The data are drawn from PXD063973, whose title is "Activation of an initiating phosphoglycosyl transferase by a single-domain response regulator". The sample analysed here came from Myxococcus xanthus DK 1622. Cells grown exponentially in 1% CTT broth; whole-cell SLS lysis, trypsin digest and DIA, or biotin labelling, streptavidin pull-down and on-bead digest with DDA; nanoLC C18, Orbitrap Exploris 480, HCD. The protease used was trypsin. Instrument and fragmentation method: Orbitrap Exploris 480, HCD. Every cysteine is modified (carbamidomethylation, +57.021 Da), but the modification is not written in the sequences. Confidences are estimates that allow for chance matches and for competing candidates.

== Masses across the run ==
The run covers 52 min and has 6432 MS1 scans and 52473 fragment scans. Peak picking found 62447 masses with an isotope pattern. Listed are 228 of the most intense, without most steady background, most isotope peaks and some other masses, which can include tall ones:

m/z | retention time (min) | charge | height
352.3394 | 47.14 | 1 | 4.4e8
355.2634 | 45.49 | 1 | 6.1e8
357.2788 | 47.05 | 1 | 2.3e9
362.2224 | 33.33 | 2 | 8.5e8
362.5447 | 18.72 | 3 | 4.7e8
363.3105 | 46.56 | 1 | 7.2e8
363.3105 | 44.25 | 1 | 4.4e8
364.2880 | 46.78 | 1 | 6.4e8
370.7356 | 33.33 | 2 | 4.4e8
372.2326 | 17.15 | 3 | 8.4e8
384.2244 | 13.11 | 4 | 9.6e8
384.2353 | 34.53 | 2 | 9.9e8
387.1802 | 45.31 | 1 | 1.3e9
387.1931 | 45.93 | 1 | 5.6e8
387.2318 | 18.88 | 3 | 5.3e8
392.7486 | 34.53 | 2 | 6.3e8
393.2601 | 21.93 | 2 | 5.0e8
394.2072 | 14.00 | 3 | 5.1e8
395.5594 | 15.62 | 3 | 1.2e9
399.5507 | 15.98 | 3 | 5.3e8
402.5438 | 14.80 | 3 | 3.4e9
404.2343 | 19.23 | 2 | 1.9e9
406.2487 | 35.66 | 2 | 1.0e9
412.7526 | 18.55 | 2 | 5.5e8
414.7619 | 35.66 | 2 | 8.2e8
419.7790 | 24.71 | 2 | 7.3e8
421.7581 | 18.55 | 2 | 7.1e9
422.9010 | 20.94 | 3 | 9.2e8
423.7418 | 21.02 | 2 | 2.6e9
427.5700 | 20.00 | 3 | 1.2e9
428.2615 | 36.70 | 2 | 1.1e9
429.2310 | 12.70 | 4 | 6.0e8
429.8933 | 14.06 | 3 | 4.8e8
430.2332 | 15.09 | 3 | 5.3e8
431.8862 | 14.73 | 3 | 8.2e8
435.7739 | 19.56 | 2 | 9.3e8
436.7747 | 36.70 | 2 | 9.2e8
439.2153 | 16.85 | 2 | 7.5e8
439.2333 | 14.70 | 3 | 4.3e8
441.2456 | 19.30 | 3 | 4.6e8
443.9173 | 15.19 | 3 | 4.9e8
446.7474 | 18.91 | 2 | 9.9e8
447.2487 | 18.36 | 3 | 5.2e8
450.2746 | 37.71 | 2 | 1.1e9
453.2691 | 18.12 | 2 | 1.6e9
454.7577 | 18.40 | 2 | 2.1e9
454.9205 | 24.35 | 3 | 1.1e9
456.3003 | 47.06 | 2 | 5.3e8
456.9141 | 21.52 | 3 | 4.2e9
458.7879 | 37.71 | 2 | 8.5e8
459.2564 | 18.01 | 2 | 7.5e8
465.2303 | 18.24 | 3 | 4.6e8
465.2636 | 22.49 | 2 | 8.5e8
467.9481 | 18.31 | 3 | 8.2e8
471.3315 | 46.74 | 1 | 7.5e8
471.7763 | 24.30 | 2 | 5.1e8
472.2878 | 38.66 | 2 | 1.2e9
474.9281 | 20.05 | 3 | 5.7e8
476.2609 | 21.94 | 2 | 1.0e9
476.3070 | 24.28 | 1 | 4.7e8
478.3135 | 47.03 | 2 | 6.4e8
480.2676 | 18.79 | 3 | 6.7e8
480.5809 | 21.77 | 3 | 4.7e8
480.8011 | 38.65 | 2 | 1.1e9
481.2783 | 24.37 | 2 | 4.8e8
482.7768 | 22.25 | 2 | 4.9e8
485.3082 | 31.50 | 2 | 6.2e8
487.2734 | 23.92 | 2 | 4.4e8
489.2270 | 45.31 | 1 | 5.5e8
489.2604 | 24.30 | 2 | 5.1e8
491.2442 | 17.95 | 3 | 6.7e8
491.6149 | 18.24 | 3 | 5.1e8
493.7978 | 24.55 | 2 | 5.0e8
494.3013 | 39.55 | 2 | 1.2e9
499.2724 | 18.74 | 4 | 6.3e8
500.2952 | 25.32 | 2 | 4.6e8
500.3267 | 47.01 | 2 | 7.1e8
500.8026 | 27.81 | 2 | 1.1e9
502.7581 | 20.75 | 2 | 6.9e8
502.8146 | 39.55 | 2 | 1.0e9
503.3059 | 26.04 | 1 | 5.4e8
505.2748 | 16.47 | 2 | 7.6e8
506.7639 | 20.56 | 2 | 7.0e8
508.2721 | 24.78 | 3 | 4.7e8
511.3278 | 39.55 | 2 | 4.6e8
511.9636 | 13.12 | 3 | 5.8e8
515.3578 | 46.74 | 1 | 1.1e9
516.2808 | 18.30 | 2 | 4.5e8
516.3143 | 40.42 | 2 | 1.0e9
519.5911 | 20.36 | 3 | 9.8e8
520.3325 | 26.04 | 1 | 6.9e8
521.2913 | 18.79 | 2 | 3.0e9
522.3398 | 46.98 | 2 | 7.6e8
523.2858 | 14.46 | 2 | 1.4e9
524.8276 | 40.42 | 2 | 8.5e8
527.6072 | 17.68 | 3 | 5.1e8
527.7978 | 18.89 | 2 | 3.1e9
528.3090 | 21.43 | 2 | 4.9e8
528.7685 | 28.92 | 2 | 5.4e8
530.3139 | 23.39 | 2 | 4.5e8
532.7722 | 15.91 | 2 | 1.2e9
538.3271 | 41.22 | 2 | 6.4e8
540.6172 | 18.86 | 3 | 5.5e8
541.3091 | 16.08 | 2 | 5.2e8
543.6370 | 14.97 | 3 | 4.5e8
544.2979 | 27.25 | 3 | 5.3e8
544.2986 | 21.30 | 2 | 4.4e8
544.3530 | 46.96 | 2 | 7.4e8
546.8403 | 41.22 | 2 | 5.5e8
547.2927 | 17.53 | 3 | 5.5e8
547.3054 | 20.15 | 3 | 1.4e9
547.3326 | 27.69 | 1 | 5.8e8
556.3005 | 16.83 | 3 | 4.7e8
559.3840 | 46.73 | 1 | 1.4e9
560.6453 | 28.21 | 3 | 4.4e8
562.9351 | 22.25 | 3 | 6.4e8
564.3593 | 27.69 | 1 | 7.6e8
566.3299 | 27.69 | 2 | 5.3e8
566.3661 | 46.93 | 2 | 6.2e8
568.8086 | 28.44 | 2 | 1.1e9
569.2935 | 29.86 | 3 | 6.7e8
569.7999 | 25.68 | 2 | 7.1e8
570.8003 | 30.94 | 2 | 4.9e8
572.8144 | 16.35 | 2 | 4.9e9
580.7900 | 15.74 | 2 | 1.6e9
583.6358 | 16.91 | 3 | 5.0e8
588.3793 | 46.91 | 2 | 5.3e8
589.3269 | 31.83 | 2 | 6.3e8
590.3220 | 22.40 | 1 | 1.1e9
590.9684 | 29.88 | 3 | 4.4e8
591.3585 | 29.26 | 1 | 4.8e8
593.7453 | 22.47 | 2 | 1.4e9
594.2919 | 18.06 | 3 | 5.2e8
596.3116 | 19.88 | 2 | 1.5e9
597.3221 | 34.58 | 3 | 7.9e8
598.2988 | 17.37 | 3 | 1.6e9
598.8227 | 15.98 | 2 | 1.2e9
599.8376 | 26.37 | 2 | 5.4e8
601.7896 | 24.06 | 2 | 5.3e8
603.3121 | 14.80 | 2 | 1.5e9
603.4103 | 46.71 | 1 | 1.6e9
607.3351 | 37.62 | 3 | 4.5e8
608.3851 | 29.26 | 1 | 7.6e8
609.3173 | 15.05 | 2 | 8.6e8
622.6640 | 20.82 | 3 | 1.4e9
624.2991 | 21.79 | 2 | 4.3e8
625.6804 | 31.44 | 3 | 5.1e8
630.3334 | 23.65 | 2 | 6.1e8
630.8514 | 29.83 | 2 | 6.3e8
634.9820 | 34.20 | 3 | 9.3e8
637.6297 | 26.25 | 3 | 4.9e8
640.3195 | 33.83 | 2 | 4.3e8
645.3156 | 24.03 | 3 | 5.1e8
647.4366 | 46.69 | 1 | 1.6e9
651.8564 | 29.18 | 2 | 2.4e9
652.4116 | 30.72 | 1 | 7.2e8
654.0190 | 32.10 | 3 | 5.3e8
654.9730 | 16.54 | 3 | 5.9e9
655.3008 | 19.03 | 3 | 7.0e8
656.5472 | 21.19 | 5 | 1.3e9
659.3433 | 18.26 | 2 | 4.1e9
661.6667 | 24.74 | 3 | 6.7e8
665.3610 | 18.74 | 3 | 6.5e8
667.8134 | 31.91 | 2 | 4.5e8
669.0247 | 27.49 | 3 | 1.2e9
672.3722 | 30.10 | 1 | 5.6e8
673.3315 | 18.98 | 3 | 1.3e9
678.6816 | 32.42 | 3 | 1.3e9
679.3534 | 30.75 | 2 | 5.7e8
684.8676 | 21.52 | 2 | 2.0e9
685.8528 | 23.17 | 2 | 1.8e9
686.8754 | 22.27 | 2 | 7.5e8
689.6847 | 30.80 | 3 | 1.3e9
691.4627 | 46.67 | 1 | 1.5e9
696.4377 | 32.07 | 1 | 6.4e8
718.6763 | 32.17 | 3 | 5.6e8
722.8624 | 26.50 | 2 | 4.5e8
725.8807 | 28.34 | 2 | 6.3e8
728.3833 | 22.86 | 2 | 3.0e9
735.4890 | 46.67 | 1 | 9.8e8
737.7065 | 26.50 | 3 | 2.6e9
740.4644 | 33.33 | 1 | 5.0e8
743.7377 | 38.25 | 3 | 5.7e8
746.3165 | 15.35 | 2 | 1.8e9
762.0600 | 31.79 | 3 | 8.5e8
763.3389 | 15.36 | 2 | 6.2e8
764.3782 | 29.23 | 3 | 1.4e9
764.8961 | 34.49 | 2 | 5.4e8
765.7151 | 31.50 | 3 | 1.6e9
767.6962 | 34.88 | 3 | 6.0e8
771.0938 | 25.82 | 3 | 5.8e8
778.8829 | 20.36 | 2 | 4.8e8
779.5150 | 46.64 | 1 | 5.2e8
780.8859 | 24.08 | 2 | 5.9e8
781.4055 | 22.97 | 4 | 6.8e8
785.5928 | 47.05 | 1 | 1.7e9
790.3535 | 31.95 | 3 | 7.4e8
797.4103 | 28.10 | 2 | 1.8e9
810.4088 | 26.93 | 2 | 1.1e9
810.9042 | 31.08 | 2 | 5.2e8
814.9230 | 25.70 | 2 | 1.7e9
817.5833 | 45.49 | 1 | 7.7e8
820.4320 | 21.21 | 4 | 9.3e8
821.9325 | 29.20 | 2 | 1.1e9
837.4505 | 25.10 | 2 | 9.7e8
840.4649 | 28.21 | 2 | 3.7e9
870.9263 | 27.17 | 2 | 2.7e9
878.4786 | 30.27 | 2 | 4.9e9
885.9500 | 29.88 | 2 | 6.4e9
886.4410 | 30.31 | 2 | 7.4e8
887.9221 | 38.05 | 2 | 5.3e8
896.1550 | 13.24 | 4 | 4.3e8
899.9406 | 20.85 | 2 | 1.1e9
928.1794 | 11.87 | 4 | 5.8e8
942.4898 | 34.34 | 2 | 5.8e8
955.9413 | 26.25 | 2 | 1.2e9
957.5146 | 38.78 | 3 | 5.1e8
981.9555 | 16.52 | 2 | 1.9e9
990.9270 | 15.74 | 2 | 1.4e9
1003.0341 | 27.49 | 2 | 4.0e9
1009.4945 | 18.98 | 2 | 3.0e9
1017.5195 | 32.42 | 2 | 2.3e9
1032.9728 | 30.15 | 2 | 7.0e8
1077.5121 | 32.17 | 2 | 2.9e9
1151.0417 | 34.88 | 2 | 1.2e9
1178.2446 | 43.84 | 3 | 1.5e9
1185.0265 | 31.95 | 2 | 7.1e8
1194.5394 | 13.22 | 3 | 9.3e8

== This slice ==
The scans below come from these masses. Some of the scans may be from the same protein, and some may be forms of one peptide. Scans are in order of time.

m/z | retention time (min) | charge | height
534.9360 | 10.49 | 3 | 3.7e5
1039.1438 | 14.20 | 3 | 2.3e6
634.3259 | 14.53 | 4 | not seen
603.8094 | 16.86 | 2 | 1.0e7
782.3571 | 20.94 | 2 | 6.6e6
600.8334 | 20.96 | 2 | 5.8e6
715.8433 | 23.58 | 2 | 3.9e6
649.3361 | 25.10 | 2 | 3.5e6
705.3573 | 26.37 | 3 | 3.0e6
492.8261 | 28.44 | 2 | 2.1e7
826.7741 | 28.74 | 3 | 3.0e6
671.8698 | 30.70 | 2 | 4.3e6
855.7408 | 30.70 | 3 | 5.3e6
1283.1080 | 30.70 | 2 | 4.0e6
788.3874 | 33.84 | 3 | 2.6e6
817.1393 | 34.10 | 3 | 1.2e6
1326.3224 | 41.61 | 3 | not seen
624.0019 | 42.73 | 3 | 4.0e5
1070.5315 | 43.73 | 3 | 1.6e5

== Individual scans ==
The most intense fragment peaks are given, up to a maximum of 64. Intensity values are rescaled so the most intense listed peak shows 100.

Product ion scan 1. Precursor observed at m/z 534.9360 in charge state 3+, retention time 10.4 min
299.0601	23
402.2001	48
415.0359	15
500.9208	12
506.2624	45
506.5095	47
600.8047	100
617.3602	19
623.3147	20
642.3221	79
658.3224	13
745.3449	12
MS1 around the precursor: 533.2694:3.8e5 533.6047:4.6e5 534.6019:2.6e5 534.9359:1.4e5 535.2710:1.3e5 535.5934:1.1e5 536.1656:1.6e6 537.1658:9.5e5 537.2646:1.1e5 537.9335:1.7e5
Top candidate: no reliable match

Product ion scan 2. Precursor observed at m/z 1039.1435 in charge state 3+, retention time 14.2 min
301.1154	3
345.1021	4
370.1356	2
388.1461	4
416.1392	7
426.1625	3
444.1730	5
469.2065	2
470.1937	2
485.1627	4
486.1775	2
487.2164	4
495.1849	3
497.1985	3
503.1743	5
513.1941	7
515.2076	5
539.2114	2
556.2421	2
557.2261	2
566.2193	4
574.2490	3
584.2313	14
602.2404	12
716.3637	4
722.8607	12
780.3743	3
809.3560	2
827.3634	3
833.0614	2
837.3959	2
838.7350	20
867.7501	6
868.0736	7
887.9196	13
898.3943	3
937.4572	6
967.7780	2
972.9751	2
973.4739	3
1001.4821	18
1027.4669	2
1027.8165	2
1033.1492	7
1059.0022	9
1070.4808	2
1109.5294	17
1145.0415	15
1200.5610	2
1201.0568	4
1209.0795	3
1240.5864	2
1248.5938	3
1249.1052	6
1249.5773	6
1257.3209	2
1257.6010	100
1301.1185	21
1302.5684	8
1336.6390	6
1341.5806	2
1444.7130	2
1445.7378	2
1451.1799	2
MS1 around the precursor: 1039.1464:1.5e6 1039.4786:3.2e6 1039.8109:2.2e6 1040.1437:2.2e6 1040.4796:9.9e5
Top candidate: VDGGDASPQATDGAVTNDSRPATTDEAAAQAR [0.99]
Peaks accounted for: 716.3637 -> y7, 1444.7130 -> y14, 722.8607 -> y14^2, 780.3743 -> y15^2, 837.3959 -> y16^2, 887.9196 -> y17^2, 937.4572 -> y18^2, 972.9751 -> y19^2, 1001.4821 -> y20^2, 1059.0022 -> y21^2, 1109.5294 -> y22^2, 1145.0415 -> y23^2, 1209.0795 -> y24^2, 1257.6010 -> y25^2, 1301.1185 -> y26^2, 1336.6390 -> y27^2, 1451.1799 -> y30^2, 967.7780 -> y30^3, 444.1730 -> b5, 515.2076 -> b6, 602.2404 -> b7, 827.3634 -> b9, 898.3943 -> b10, 1341.5806 -> b15, 1200.5610 -> y24-NH3^2, 1248.5938 -> y25-H2O^2, 1249.1052 -> y25-NH3^2, 426.1625 -> b5-H2O, 497.1985 -> b6-H2O, 584.2313 -> b7-H2O, 809.3560 -> b9-H2O, 487.2164 -> a6, 574.2490 -> a7, 1033.1492 -> prec-H2O^3, 301.1154 -> int. GGDA, 345.1021 -> int. DGGD, 973.4739 -> y19^2 M+1, 1201.0568 -> y24-NH3^2 M+1

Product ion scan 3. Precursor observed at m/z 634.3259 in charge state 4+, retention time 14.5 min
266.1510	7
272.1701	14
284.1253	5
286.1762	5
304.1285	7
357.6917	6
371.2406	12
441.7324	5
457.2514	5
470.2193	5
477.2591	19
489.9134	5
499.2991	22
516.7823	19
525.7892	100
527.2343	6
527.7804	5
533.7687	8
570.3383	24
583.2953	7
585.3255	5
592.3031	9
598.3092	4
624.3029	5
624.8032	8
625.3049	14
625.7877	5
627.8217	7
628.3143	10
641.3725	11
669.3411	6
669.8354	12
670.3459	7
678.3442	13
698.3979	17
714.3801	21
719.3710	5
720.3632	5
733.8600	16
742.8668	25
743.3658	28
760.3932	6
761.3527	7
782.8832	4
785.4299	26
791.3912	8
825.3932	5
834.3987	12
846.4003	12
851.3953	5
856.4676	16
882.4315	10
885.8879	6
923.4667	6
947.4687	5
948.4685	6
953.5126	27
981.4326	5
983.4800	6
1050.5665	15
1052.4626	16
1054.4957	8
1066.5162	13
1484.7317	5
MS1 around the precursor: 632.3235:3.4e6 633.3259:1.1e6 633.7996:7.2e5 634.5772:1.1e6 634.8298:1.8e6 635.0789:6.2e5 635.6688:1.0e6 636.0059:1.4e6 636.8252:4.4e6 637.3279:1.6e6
Top candidate: KKADAAEPAATEATEPPASGAAQVPR [0.99]
Peaks accounted for: 272.1701 -> y2, 371.2406 -> y3, 499.2991 -> y4, 570.3383 -> y5, 641.3725 -> y6, 698.3979 -> y7, 785.4299 -> y8, 856.4676 -> y9, 1050.5665 -> y11, 525.7892 -> y11^2, 714.3801 -> b7, 357.6917 -> b7^2, 441.7324 -> b9^2, 953.5126 -> b10, 477.2591 -> b10^2, 527.7804 -> b11^2, 592.3031 -> b12^2, 627.8217 -> b13^2, 678.3442 -> b14^2, 1484.7317 -> b15, 742.8668 -> b15^2, 791.3912 -> b16^2, 947.4687 -> b20^2, 516.7823 -> y11-H2O^2, 583.2953 -> b12-H2O^2, 669.3411 -> b14-H2O^2, 669.8354 -> b14-NH3^2, 733.8600 -> b15-H2O^2, 782.8832 -> b16-NH3^2, 266.1510 -> int. PPA, 743.3658 -> b15^2 M+1
Likely co-fragmented peptide: TIAM(ox)DSTEGLGR/2 at m/z 633.80, with 286.1762 -> b3, 719.3710 -> y7, 834.3987 -> y8, 981.4326 -> y9

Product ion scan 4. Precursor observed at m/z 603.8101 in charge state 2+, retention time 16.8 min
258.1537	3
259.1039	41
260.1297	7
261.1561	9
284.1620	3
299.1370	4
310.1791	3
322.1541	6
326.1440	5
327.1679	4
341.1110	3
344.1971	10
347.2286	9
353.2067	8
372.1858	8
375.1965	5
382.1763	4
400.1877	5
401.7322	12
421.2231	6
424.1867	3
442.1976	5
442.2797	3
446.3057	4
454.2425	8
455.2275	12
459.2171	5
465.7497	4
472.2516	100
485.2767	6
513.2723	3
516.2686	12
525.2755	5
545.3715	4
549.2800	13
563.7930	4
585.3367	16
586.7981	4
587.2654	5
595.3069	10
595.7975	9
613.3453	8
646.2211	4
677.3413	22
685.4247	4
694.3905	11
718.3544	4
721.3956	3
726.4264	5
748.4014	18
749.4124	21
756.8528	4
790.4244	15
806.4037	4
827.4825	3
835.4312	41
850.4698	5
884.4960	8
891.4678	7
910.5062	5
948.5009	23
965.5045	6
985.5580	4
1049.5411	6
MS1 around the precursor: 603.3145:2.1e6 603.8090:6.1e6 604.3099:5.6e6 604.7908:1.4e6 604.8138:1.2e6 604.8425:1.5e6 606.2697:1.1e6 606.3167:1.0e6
Top candidate: SGNLSYIPNNK [0.99]
Peaks accounted for: 261.1561 -> y2, 375.1965 -> y3, 472.2516 -> y4, 585.3367 -> y5, 748.4014 -> y6, 835.4312 -> y7, 948.5009 -> y8, 259.1039 -> b3, 372.1858 -> b4, 459.2171 -> b5, 454.2425 -> y4-H2O, 455.2275 -> y4-NH3, 465.7497 -> y8-H2O^2, 442.1976 -> b5-NH3, 326.1440 -> int. PNN
Likely co-fragmented peptide: SATGTLQQVM(ox)R/2 at m/z 604.30, with 322.1541 -> y2, 421.2231 -> y3, 549.2800 -> y4, 677.3413 -> y5, 790.4244 -> y6, 891.4678 -> y7, 1049.5411 -> y9

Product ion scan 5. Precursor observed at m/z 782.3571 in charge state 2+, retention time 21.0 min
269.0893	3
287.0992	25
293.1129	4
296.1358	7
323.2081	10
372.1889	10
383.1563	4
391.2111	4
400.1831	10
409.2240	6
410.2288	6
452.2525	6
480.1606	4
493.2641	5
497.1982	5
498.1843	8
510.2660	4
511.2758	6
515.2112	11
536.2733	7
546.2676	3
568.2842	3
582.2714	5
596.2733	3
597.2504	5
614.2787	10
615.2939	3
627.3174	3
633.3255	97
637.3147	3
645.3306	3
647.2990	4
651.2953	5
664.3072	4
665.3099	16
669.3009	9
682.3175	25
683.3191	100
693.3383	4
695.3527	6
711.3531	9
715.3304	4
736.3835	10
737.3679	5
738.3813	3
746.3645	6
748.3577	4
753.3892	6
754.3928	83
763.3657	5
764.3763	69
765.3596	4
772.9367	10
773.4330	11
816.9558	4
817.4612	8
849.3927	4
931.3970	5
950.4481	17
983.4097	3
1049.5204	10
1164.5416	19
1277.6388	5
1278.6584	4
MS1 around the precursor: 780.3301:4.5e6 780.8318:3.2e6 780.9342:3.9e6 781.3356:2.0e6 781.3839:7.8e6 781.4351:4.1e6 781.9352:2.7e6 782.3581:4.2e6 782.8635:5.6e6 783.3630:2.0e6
Top candidate: N(deam)GNLDVTTDPPKEY [0.45]; or NGN(deam)LDVTTDPPKEY [0.40]; or other [0.15]
The fragments leave the site open.
Fragments explained for the leading candidate: 536.2733 -> y4, 633.3255 -> y5, 748.3577 -> y6, 849.3927 -> y7, 950.4481 -> y8, 1049.5204 -> y9, 1164.5416 -> y10, 1277.6388 -> y11, 287.0992 -> b3, 400.1831 -> b4, 515.2112 -> b5, 614.2787 -> b6, 715.3304 -> b7, 931.3970 -> b9, 293.1129 -> y2-H2O, 269.0893 -> b3-H2O, 383.1563 -> b4-NH3, 497.1982 -> b5-H2O, 498.1843 -> b5-NH3, 596.2733 -> b6-H2O, 597.2504 -> b6-NH3, 683.3191 -> b13-NH3^2, 372.1889 -> a4, 323.2081 -> int. PPK, 452.2525 -> int. PPKE

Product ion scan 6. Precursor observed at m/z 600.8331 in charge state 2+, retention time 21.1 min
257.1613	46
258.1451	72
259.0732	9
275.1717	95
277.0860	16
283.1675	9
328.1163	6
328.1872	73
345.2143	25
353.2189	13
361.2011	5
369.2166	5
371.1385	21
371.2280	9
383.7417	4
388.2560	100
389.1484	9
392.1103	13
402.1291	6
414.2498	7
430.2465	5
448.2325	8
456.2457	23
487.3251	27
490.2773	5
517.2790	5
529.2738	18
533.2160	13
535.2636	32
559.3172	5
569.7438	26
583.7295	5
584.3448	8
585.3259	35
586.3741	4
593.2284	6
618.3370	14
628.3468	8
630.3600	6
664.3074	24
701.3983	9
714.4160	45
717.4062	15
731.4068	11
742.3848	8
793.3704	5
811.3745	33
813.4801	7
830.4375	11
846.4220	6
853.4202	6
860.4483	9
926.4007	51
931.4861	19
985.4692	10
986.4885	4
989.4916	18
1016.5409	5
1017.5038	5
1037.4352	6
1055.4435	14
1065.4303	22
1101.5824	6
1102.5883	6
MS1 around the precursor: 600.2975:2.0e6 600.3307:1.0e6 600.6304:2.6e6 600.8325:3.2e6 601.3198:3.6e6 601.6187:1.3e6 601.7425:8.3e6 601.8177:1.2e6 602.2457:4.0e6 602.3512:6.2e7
Top candidate: VGLTEDQALVR [0.90]
Peaks accounted for: 586.3741 -> y5, 701.3983 -> y6, 830.4375 -> y7, 931.4861 -> y8, 1101.5824 -> y10, 371.2280 -> b4, 257.1613 -> y2-NH3, 353.2189 -> b4-H2O, 1102.5883 -> y10 M+1
Likely co-fragmented peptide: M(ox)EDFESSWR/2 at m/z 601.74, with 277.0860 -> b2, 361.2011 -> y2, 392.1103 -> b3, 448.2325 -> y3, 535.2636 -> y4, 664.3074 -> y5, 811.3745 -> y6, 926.4007 -> y7, 1055.4435 -> y8

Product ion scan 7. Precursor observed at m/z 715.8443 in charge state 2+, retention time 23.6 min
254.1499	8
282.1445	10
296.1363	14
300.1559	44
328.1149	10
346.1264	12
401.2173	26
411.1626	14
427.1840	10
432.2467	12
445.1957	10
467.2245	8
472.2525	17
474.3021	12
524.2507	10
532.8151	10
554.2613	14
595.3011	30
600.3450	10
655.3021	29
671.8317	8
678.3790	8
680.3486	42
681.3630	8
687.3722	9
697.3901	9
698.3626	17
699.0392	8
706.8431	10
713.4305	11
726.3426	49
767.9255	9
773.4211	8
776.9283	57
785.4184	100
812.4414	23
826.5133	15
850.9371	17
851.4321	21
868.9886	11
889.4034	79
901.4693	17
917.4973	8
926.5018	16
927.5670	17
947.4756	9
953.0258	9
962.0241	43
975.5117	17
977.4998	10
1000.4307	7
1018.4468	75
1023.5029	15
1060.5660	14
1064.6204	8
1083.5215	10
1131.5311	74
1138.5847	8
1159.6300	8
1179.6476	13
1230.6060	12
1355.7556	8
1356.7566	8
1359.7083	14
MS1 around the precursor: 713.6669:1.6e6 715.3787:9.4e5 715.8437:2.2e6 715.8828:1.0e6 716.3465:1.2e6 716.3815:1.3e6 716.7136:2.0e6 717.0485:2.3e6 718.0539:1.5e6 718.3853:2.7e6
Top candidate: EAVLEYATSYER [0.99]
Peaks accounted for: 467.2245 -> y3, 554.2613 -> y4, 655.3021 -> y5, 726.3426 -> y6, 889.4034 -> y7, 1018.4468 -> y8, 1131.5311 -> y9, 1230.6060 -> y10, 300.1559 -> b3, 1000.4307 -> y8-H2O, 282.1445 -> b3-H2O, 706.8431 -> prec-H2O^2

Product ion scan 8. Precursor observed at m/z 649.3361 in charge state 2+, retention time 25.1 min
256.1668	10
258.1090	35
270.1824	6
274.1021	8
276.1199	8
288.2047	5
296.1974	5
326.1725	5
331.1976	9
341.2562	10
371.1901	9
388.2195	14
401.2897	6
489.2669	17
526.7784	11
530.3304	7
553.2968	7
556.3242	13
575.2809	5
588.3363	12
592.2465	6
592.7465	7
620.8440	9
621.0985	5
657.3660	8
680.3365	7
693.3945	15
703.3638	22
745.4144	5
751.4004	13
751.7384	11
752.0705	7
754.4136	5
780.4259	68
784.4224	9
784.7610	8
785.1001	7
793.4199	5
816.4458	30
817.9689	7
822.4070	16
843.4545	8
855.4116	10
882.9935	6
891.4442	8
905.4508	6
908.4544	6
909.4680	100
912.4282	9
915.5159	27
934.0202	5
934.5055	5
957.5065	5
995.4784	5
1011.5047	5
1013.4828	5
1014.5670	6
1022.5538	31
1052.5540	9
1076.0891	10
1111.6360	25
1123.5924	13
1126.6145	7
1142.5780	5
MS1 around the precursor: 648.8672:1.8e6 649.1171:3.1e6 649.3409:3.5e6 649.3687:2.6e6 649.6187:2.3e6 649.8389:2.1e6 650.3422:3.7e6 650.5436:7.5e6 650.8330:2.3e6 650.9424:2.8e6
Top candidate: SSTLESYELIR [0.99]
Peaks accounted for: 288.2047 -> y2, 401.2897 -> y3, 530.3304 -> y4, 693.3945 -> y5, 780.4259 -> y6, 909.4680 -> y7, 1022.5538 -> y8, 1123.5924 -> y9, 276.1199 -> b3, 553.2968 -> y9-H2O^2, 258.1090 -> b3-H2O, 371.1901 -> b4-H2O

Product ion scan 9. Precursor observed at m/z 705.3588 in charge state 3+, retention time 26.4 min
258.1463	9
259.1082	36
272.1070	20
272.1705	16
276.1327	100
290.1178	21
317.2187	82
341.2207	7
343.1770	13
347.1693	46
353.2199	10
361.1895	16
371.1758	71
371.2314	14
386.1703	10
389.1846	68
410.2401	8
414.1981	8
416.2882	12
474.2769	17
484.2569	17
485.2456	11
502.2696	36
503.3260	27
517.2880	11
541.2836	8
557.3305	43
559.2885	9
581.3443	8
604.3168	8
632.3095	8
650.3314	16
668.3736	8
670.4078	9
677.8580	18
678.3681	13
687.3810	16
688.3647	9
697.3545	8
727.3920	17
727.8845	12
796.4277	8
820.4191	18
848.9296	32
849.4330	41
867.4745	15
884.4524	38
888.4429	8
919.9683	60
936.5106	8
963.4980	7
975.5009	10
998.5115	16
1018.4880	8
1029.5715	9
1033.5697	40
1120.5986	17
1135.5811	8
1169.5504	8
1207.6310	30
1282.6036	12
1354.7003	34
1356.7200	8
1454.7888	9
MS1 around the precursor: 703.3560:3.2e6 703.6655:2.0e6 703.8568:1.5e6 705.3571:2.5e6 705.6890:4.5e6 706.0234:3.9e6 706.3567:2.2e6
Top candidate: FQAAGGEVFSSPHELPALEK [0.99]
Peaks accounted for: 557.3305 -> y5, 670.4078 -> y6, 936.5106 -> y8, 1033.5697 -> y9, 517.2880 -> y9^2, 1120.5986 -> y10, 1207.6310 -> y11, 604.3168 -> y11^2, 1354.7003 -> y12, 677.8580 -> y12^2, 727.3920 -> y13^2, 820.4191 -> y15^2, 848.9296 -> y16^2, 884.4524 -> y17^2, 276.1327 -> b2, 347.1693 -> b3, 919.9683 -> b18^2, 258.1463 -> y2-H2O, 371.2314 -> y3-H2O, 975.5009 -> y19-NH3^2, 259.1082 -> b2-NH3, 849.4330 -> y16^2 M+1

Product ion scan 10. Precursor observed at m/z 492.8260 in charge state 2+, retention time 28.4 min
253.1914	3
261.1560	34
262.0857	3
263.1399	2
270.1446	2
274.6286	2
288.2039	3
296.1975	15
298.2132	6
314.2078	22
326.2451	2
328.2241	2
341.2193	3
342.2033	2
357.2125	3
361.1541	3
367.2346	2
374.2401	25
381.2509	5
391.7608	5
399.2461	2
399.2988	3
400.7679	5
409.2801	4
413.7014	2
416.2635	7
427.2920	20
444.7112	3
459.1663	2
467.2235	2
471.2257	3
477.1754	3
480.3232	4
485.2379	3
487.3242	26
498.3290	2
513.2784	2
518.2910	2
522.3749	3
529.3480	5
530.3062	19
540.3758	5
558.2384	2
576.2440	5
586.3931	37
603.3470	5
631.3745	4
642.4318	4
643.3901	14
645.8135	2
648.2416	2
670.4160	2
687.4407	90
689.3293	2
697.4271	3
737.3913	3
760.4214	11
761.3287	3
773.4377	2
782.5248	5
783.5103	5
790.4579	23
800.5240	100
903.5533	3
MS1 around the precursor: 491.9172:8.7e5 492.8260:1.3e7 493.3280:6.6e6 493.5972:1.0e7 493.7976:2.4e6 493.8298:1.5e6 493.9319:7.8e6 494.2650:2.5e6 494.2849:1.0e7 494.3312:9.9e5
Top candidate: AIITVLINK [0.99]
Peaks accounted for: 261.1560 -> y2, 374.2401 -> y3, 487.3242 -> y4, 586.3931 -> y5, 687.4407 -> y6, 800.5240 -> y7, 400.7679 -> y7^2, 298.2132 -> b3, 498.3290 -> b5, 357.2125 -> y3-NH3, 670.4160 -> y6-NH3, 391.7608 -> y7-H2O^2, 381.2509 -> b4-H2O, 480.3232 -> b5-H2O, 296.1975 -> int. ITV-H2O, 314.2078 -> int. ITV, 326.2451 -> int. VLI, 328.2241 -> int. IIT, 341.2193 -> int. LIN, 427.2920 -> int. IITV

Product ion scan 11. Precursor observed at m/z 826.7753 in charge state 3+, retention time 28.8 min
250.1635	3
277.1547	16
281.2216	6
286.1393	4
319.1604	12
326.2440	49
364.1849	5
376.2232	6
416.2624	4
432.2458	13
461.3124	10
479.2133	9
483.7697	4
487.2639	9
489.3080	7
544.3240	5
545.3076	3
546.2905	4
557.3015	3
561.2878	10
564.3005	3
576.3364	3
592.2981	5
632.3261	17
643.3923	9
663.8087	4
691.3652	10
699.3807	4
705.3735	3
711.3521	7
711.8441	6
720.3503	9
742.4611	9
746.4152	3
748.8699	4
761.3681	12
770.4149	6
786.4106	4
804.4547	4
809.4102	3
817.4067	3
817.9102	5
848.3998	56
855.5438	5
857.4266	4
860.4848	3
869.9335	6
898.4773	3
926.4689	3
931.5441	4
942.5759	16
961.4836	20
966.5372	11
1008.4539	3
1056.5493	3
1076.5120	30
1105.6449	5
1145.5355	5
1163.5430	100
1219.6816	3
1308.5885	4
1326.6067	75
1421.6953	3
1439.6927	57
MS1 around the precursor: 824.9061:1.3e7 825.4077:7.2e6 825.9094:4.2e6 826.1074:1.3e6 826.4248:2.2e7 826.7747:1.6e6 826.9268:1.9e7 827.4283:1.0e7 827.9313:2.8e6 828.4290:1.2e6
Top candidate: DAVLAALKEEGVNAEPVAAAPDAVR as its M+2 isotope [0.25]; or other [0.75]
Peaks accounted for: 557.3015 -> y5, 699.3807 -> y7, 770.4149 -> y8, 966.5372 -> y10, 483.7697 -> y10^2, 286.1393 -> b3, 691.3652 -> b14^2, 632.3261 -> y13-NH3^2

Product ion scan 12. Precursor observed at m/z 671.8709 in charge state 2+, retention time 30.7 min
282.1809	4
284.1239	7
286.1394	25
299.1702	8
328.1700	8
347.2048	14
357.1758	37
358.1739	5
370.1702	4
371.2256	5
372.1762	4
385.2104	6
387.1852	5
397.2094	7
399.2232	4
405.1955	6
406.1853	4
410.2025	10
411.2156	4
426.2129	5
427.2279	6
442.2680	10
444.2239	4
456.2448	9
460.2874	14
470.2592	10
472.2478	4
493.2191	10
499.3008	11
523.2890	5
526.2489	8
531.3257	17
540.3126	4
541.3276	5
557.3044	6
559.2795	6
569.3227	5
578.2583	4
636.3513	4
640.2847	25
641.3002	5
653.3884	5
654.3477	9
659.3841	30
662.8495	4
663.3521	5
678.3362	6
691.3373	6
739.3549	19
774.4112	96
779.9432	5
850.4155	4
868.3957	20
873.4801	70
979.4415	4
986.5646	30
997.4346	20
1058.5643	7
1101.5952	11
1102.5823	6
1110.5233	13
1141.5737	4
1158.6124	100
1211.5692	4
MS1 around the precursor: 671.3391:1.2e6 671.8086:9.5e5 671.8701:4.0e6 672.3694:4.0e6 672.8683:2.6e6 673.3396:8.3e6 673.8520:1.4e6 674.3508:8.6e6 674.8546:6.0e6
Top candidate: AIGDLVDQALTAR [0.99]
Peaks accounted for: 347.2048 -> y3, 460.2874 -> y4, 531.3257 -> y5, 659.3841 -> y6, 774.4112 -> y7, 873.4801 -> y8, 986.5646 -> y9, 1101.5952 -> y10, 1158.6124 -> y11, 636.3513 -> y12^2, 357.1758 -> b4, 470.2592 -> b5, 442.2680 -> a5, 663.3521 -> prec-NH3^2, 286.1394 -> int. IGD, 385.2104 -> int. GDLV, 399.2232 -> int. IGDL, 456.2448 -> int. LVDQ

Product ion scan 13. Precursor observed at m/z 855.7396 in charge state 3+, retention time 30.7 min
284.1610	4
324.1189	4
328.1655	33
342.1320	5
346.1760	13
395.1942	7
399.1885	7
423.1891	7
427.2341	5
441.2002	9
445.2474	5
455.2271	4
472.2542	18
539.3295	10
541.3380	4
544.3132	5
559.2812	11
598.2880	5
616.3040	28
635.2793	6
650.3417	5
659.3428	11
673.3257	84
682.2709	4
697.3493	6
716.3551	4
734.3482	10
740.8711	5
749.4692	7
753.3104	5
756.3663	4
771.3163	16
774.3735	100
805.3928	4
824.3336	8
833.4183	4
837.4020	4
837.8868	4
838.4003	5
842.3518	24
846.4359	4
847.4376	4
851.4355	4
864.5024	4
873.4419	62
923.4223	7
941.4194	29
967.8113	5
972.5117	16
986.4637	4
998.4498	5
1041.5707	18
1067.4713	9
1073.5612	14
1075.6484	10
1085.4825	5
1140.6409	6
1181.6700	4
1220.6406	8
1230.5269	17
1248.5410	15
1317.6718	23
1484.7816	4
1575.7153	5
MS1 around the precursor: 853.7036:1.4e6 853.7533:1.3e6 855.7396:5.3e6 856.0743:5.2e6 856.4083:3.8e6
Top candidate: EDPVSDGAAVGSYPFTVVTGGSPEAR [0.99]
Peaks accounted for: 472.2542 -> y4, 559.2812 -> y5, 616.3040 -> y6, 673.3257 -> y7, 774.3735 -> y8, 873.4419 -> y9, 972.5117 -> y10, 1073.5612 -> y11, 1220.6406 -> y12, 1317.6718 -> y13, 659.3428 -> y13^2, 740.8711 -> y14^2, 342.1320 -> b3, 441.2002 -> b4, 771.3163 -> b8, 842.3518 -> b9, 941.4194 -> b10, 998.4498 -> b11, 1085.4825 -> b12, 1248.5410 -> b13, 455.2271 -> y4-NH3, 598.2880 -> y6-H2O, 328.1655 -> y7-H2O^2, 756.3663 -> y8-H2O, 650.3417 -> y13-H2O^2, 324.1189 -> b3-H2O, 423.1891 -> b4-H2O, 682.2709 -> b7-H2O, 753.3104 -> b8-H2O, 824.3336 -> b9-H2O, 923.4223 -> b10-H2O, 1067.4713 -> b12-H2O, 1230.5269 -> b13-H2O, 1575.7153 -> b16-H2O, 284.1610 -> int. PVS, 346.1760 -> int. PFT, 399.1885 -> int. DPVS, 445.2474 -> int. PFTV, 544.3132 -> int. PFTVV

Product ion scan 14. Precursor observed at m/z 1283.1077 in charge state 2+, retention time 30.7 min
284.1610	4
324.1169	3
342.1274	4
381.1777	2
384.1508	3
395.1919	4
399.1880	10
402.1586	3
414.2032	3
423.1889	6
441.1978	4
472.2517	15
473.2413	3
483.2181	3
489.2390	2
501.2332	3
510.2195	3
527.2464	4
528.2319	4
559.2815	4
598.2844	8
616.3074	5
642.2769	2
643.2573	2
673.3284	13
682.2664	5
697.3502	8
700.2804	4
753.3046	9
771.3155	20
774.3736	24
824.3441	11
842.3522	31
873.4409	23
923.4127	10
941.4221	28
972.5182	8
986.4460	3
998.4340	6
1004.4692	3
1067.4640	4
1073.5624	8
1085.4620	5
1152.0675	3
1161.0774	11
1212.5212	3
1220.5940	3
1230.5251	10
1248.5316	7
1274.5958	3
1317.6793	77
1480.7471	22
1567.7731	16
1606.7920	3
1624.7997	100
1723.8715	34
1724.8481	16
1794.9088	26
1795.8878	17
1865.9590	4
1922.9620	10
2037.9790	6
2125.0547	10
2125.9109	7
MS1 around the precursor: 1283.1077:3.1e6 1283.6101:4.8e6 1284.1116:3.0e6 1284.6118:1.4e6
Same neutral mass as scan 13, in a different charge state and at about the same time. Shared peaks include that scan's y5, y6, y7, y8, y9, y10, y11 and y13.
Top candidate: EDPVSDGAAVGSYPFTVVTGGSPEAR [0.99]
Peaks accounted for: 472.2517 -> y4, 559.2815 -> y5, 616.3074 -> y6, 673.3284 -> y7, 774.3736 -> y8, 873.4409 -> y9, 972.5182 -> y10, 1073.5624 -> y11, 1317.6793 -> y13, 1480.7471 -> y14, 1567.7731 -> y15, 1624.7997 -> y16, 1723.8715 -> y17, 1794.9088 -> y18, 1865.9590 -> y19, 1922.9620 -> y20, 2037.9790 -> y21, 1161.0774 -> y24^2, 342.1274 -> b3, 441.1978 -> b4, 528.2319 -> b5, 643.2573 -> b6, 700.2804 -> b7, 771.3155 -> b8, 842.3522 -> b9, 941.4221 -> b10, 998.4340 -> b11, 1085.4620 -> b12, 1248.5316 -> b13, 1606.7920 -> y16-H2O, 1152.0675 -> y24-H2O^2, 324.1169 -> b3-H2O, 423.1889 -> b4-H2O, 510.2195 -> b5-H2O, 682.2664 -> b7-H2O, 753.3046 -> b8-H2O, 824.3441 -> b9-H2O, 923.4127 -> b10-H2O, 1067.4640 -> b12-H2O, 1230.5251 -> b13-H2O, 1274.5958 -> prec-NH3^2, 284.1610 -> int. PVS, 399.1880 -> int. DPVS, 527.2464 -> int. PVSDGA

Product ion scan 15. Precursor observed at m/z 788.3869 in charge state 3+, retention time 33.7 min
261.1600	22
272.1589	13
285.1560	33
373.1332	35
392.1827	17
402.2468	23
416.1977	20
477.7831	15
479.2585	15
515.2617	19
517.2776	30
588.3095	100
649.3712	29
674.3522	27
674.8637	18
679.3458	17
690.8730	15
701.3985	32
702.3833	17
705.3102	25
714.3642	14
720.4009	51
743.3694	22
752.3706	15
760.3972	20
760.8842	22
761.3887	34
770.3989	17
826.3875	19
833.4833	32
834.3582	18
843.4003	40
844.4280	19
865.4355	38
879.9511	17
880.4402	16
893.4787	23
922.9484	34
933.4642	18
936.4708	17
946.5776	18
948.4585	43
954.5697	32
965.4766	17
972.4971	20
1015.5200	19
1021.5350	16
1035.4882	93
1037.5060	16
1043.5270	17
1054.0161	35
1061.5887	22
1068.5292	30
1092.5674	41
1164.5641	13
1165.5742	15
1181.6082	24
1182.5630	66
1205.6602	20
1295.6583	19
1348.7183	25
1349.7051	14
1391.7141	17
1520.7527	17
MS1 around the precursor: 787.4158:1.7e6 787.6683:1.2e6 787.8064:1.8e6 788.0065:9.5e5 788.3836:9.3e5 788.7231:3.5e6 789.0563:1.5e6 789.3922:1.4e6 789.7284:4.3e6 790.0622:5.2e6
Top candidate: NIGMVAQEPQLFSCSIADNIR [0.99]
Peaks accounted for: 402.2468 -> y3, 517.2776 -> y4, 588.3095 -> y5, 701.3985 -> y6, 948.4585 -> y8, 1035.4882 -> y9, 1182.5630 -> y10, 1295.6583 -> y11, 1520.7527 -> y13, 760.8842 -> y13^2, 285.1560 -> b3, 416.1977 -> b4, 515.2617 -> b5, 714.3642 -> b7, 843.4003 -> b8, 1068.5292 -> b10, 1181.6082 -> b11, 752.3706 -> y13-NH3^2, 880.4402 -> y15-H2O^2, 965.4766 -> y17-H2O^2, 826.3875 -> b8-NH3, 1164.5641 -> b11-NH3, 261.1600 -> int. LF, 272.1589 -> int. SIA, 761.3887 -> y13^2 M+1, 1165.5742 -> b11-NH3 M+1

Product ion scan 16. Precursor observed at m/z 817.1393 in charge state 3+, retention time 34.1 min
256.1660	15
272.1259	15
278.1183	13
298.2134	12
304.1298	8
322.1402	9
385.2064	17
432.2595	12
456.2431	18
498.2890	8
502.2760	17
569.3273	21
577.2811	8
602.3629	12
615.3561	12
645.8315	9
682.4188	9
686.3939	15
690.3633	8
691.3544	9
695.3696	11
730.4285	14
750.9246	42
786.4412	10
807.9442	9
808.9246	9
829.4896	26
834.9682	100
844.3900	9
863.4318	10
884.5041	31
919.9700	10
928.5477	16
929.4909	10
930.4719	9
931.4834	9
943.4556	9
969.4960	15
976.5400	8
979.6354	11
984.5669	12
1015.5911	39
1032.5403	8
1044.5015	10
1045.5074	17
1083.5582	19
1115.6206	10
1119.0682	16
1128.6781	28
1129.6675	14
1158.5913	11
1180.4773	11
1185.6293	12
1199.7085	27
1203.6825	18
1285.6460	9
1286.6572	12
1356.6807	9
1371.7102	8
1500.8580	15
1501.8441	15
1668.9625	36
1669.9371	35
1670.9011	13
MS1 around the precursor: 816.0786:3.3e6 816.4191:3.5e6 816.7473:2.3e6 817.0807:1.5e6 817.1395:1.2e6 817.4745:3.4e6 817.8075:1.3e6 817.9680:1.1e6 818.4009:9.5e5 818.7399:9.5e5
Top candidate: LLAEAALVPAPTVYEAAGLNLKPK [0.90]
Peaks accounted for: 1203.6825 -> y11, 1500.8580 -> y14, 750.9246 -> y14^2, 786.4412 -> y15^2, 1668.9625 -> y16, 834.9682 -> y16^2, 884.5041 -> y17^2, 298.2134 -> b3, 498.2890 -> b5, 569.3273 -> b6, 682.4188 -> b7, 1129.6675 -> b12-H2O, 256.1660 -> int. AAL, 272.1259 -> int. AEA, 385.2064 -> int. LAEA
Likely co-fragmented peptide: YGTIALSVVQGIGISR/2 at m/z 817.47, with 322.1402 -> b3, 432.2595 -> y4, 602.3629 -> y6, 829.4896 -> y8, 1015.5911 -> y10, 1128.6781 -> y11, 1199.7085 -> y12

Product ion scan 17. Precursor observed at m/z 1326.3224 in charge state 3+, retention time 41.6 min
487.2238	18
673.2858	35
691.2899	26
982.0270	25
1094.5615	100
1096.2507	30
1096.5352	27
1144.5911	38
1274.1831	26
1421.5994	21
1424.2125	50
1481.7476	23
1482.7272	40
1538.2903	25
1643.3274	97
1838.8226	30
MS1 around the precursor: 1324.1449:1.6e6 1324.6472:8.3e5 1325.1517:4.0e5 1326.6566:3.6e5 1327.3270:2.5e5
Top candidate: TMTDELPILDGQDFLVPEPMALGDEEPPARPVPVMR as its M+1 isotope [0.60]; or other [0.40]
Peaks accounted for: 1094.5615 -> y20^2, 1274.1831 -> y23^2, 1424.2125 -> y26^2, 1481.7476 -> y27^2, 1538.2903 -> y28^2, 1643.3274 -> y30^2, 691.2899 -> b6, 673.2858 -> b6-H2O

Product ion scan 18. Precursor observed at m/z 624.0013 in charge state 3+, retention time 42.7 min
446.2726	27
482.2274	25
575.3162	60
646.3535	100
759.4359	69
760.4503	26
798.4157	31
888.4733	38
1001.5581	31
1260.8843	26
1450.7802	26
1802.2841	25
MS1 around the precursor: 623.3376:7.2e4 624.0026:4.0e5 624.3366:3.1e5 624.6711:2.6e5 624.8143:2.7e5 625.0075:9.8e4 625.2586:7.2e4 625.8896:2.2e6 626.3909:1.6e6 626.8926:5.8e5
Top candidate: EIEGAVQAALEIAETGLR [0.90]
Peaks accounted for: 446.2726 -> y4, 575.3162 -> y5, 646.3535 -> y6, 759.4359 -> y7, 888.4733 -> y8, 1001.5581 -> y9, 482.2274 -> b5-H2O

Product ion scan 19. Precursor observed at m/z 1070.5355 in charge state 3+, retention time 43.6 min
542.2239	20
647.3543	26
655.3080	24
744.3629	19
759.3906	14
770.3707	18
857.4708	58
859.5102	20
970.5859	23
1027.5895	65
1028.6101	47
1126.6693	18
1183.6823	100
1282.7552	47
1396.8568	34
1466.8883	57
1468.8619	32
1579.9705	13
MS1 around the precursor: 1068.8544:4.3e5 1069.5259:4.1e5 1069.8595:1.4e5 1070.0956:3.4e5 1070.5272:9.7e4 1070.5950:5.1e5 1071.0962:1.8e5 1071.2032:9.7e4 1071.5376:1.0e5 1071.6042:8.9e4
Top candidate: no reliable match
Part of the spectrum fits: NEQSTIALVGVGLPLPLFDR/2 at m/z 1070.10, with 647.3543 -> y5, 1027.5895 -> y9, 1126.6693 -> y10, 1183.6823 -> y11, 1282.7552 -> y12

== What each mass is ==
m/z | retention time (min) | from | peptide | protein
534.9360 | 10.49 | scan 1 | no label | -
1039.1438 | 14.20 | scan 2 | VDGGDASPQATDGAVTNDSRPATTDEAAAQAR | Uncharacterized protein (Q1D7V9)
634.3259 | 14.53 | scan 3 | KKADAAEPAATEATEPPASGAAQVPR | Uncharacterized protein (Q1D7V9)
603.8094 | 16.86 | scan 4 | SGNLSYIPNNK | Uncharacterized protein (Q1D2C2)
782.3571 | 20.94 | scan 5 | N(deam)GNLDVTTDPPKEY (site uncertain) | Uncharacterized protein (Q1D2C2)
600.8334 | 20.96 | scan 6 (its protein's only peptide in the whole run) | VGLTEDQALVR | Methyltransferase, RsmB/NOP family (Q1D600) (rests on one peptide)
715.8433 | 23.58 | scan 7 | EAVLEYATSYER | Uncharacterized protein (Q1D7V9)
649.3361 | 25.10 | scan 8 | SSTLESYELIR | Uncharacterized protein (Q1D7V9)
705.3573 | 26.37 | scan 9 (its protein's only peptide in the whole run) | FQAAGGEVFSSPHELPALEK | Glyoxalase family protein (Q1CYA5) (rests on one peptide)
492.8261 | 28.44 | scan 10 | AIITVLINK | Uncharacterized protein (Q1D2C2)
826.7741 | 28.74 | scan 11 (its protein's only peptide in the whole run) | DAVLAALKEEGVNAEPVAAAPDAVR as its M+2 isotope (only a guess) | Methyltransferase, RsmB/NOP family (Q1D600), if the peptide is right (rests on one peptide)
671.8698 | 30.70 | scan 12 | AIGDLVDQALTAR | Efflux ABC transporter, permease/ATP-binding protein (Q1DDB6)
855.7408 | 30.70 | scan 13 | EDPVSDGAAVGSYPFTVVTGGSPEAR | Uncharacterized protein (Q1D2C2)
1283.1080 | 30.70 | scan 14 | EDPVSDGAAVGSYPFTVVTGGSPEAR | Uncharacterized protein (Q1D2C2)
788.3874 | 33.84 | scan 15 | NIGMVAQEPQLFSCSIADNIR | Efflux ABC transporter, permease/ATP-binding protein (Q1DDB6)
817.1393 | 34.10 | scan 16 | LLAEAALVPAPTVYEAAGLNLKPK | Uncharacterized protein (Q1D7V9)
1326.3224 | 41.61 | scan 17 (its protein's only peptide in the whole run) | TMTDELPILDGQDFLVPEPMALGDEEPPARPVPVMR as its M+1 isotope (uncertain) | Tetratricopeptide repeat protein (Q1D0M8), if the peptide is right (rests on one peptide)
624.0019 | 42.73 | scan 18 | EIEGAVQAALEIAETGLR | diguanylate cyclase (Q1D632)
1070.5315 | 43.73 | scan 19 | no label | -

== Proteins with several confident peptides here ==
- Scans 2, 3, 7, 8 and 16: 5 peptides of Uncharacterized protein (MXAN_3056, Q1D7V9). These scans cover residues 14-24, 135-146, 216-239, 387-418 and 434-459 of its 479 residues.
- Scans 4, 5, 10, 13 and 14: 4 peptides of Uncharacterized protein (MXAN_5046, Q1D2C2). These scans cover residues 25-44, 91-116 and 126-139 of its 139 residues.
- Scans 12 and 15: 2 peptides of Efflux ABC transporter, permease/ATP-binding protein (MXAN_1097, Q1DDB6). These scans cover residues 52-64 and 424-444 of its 588 residues.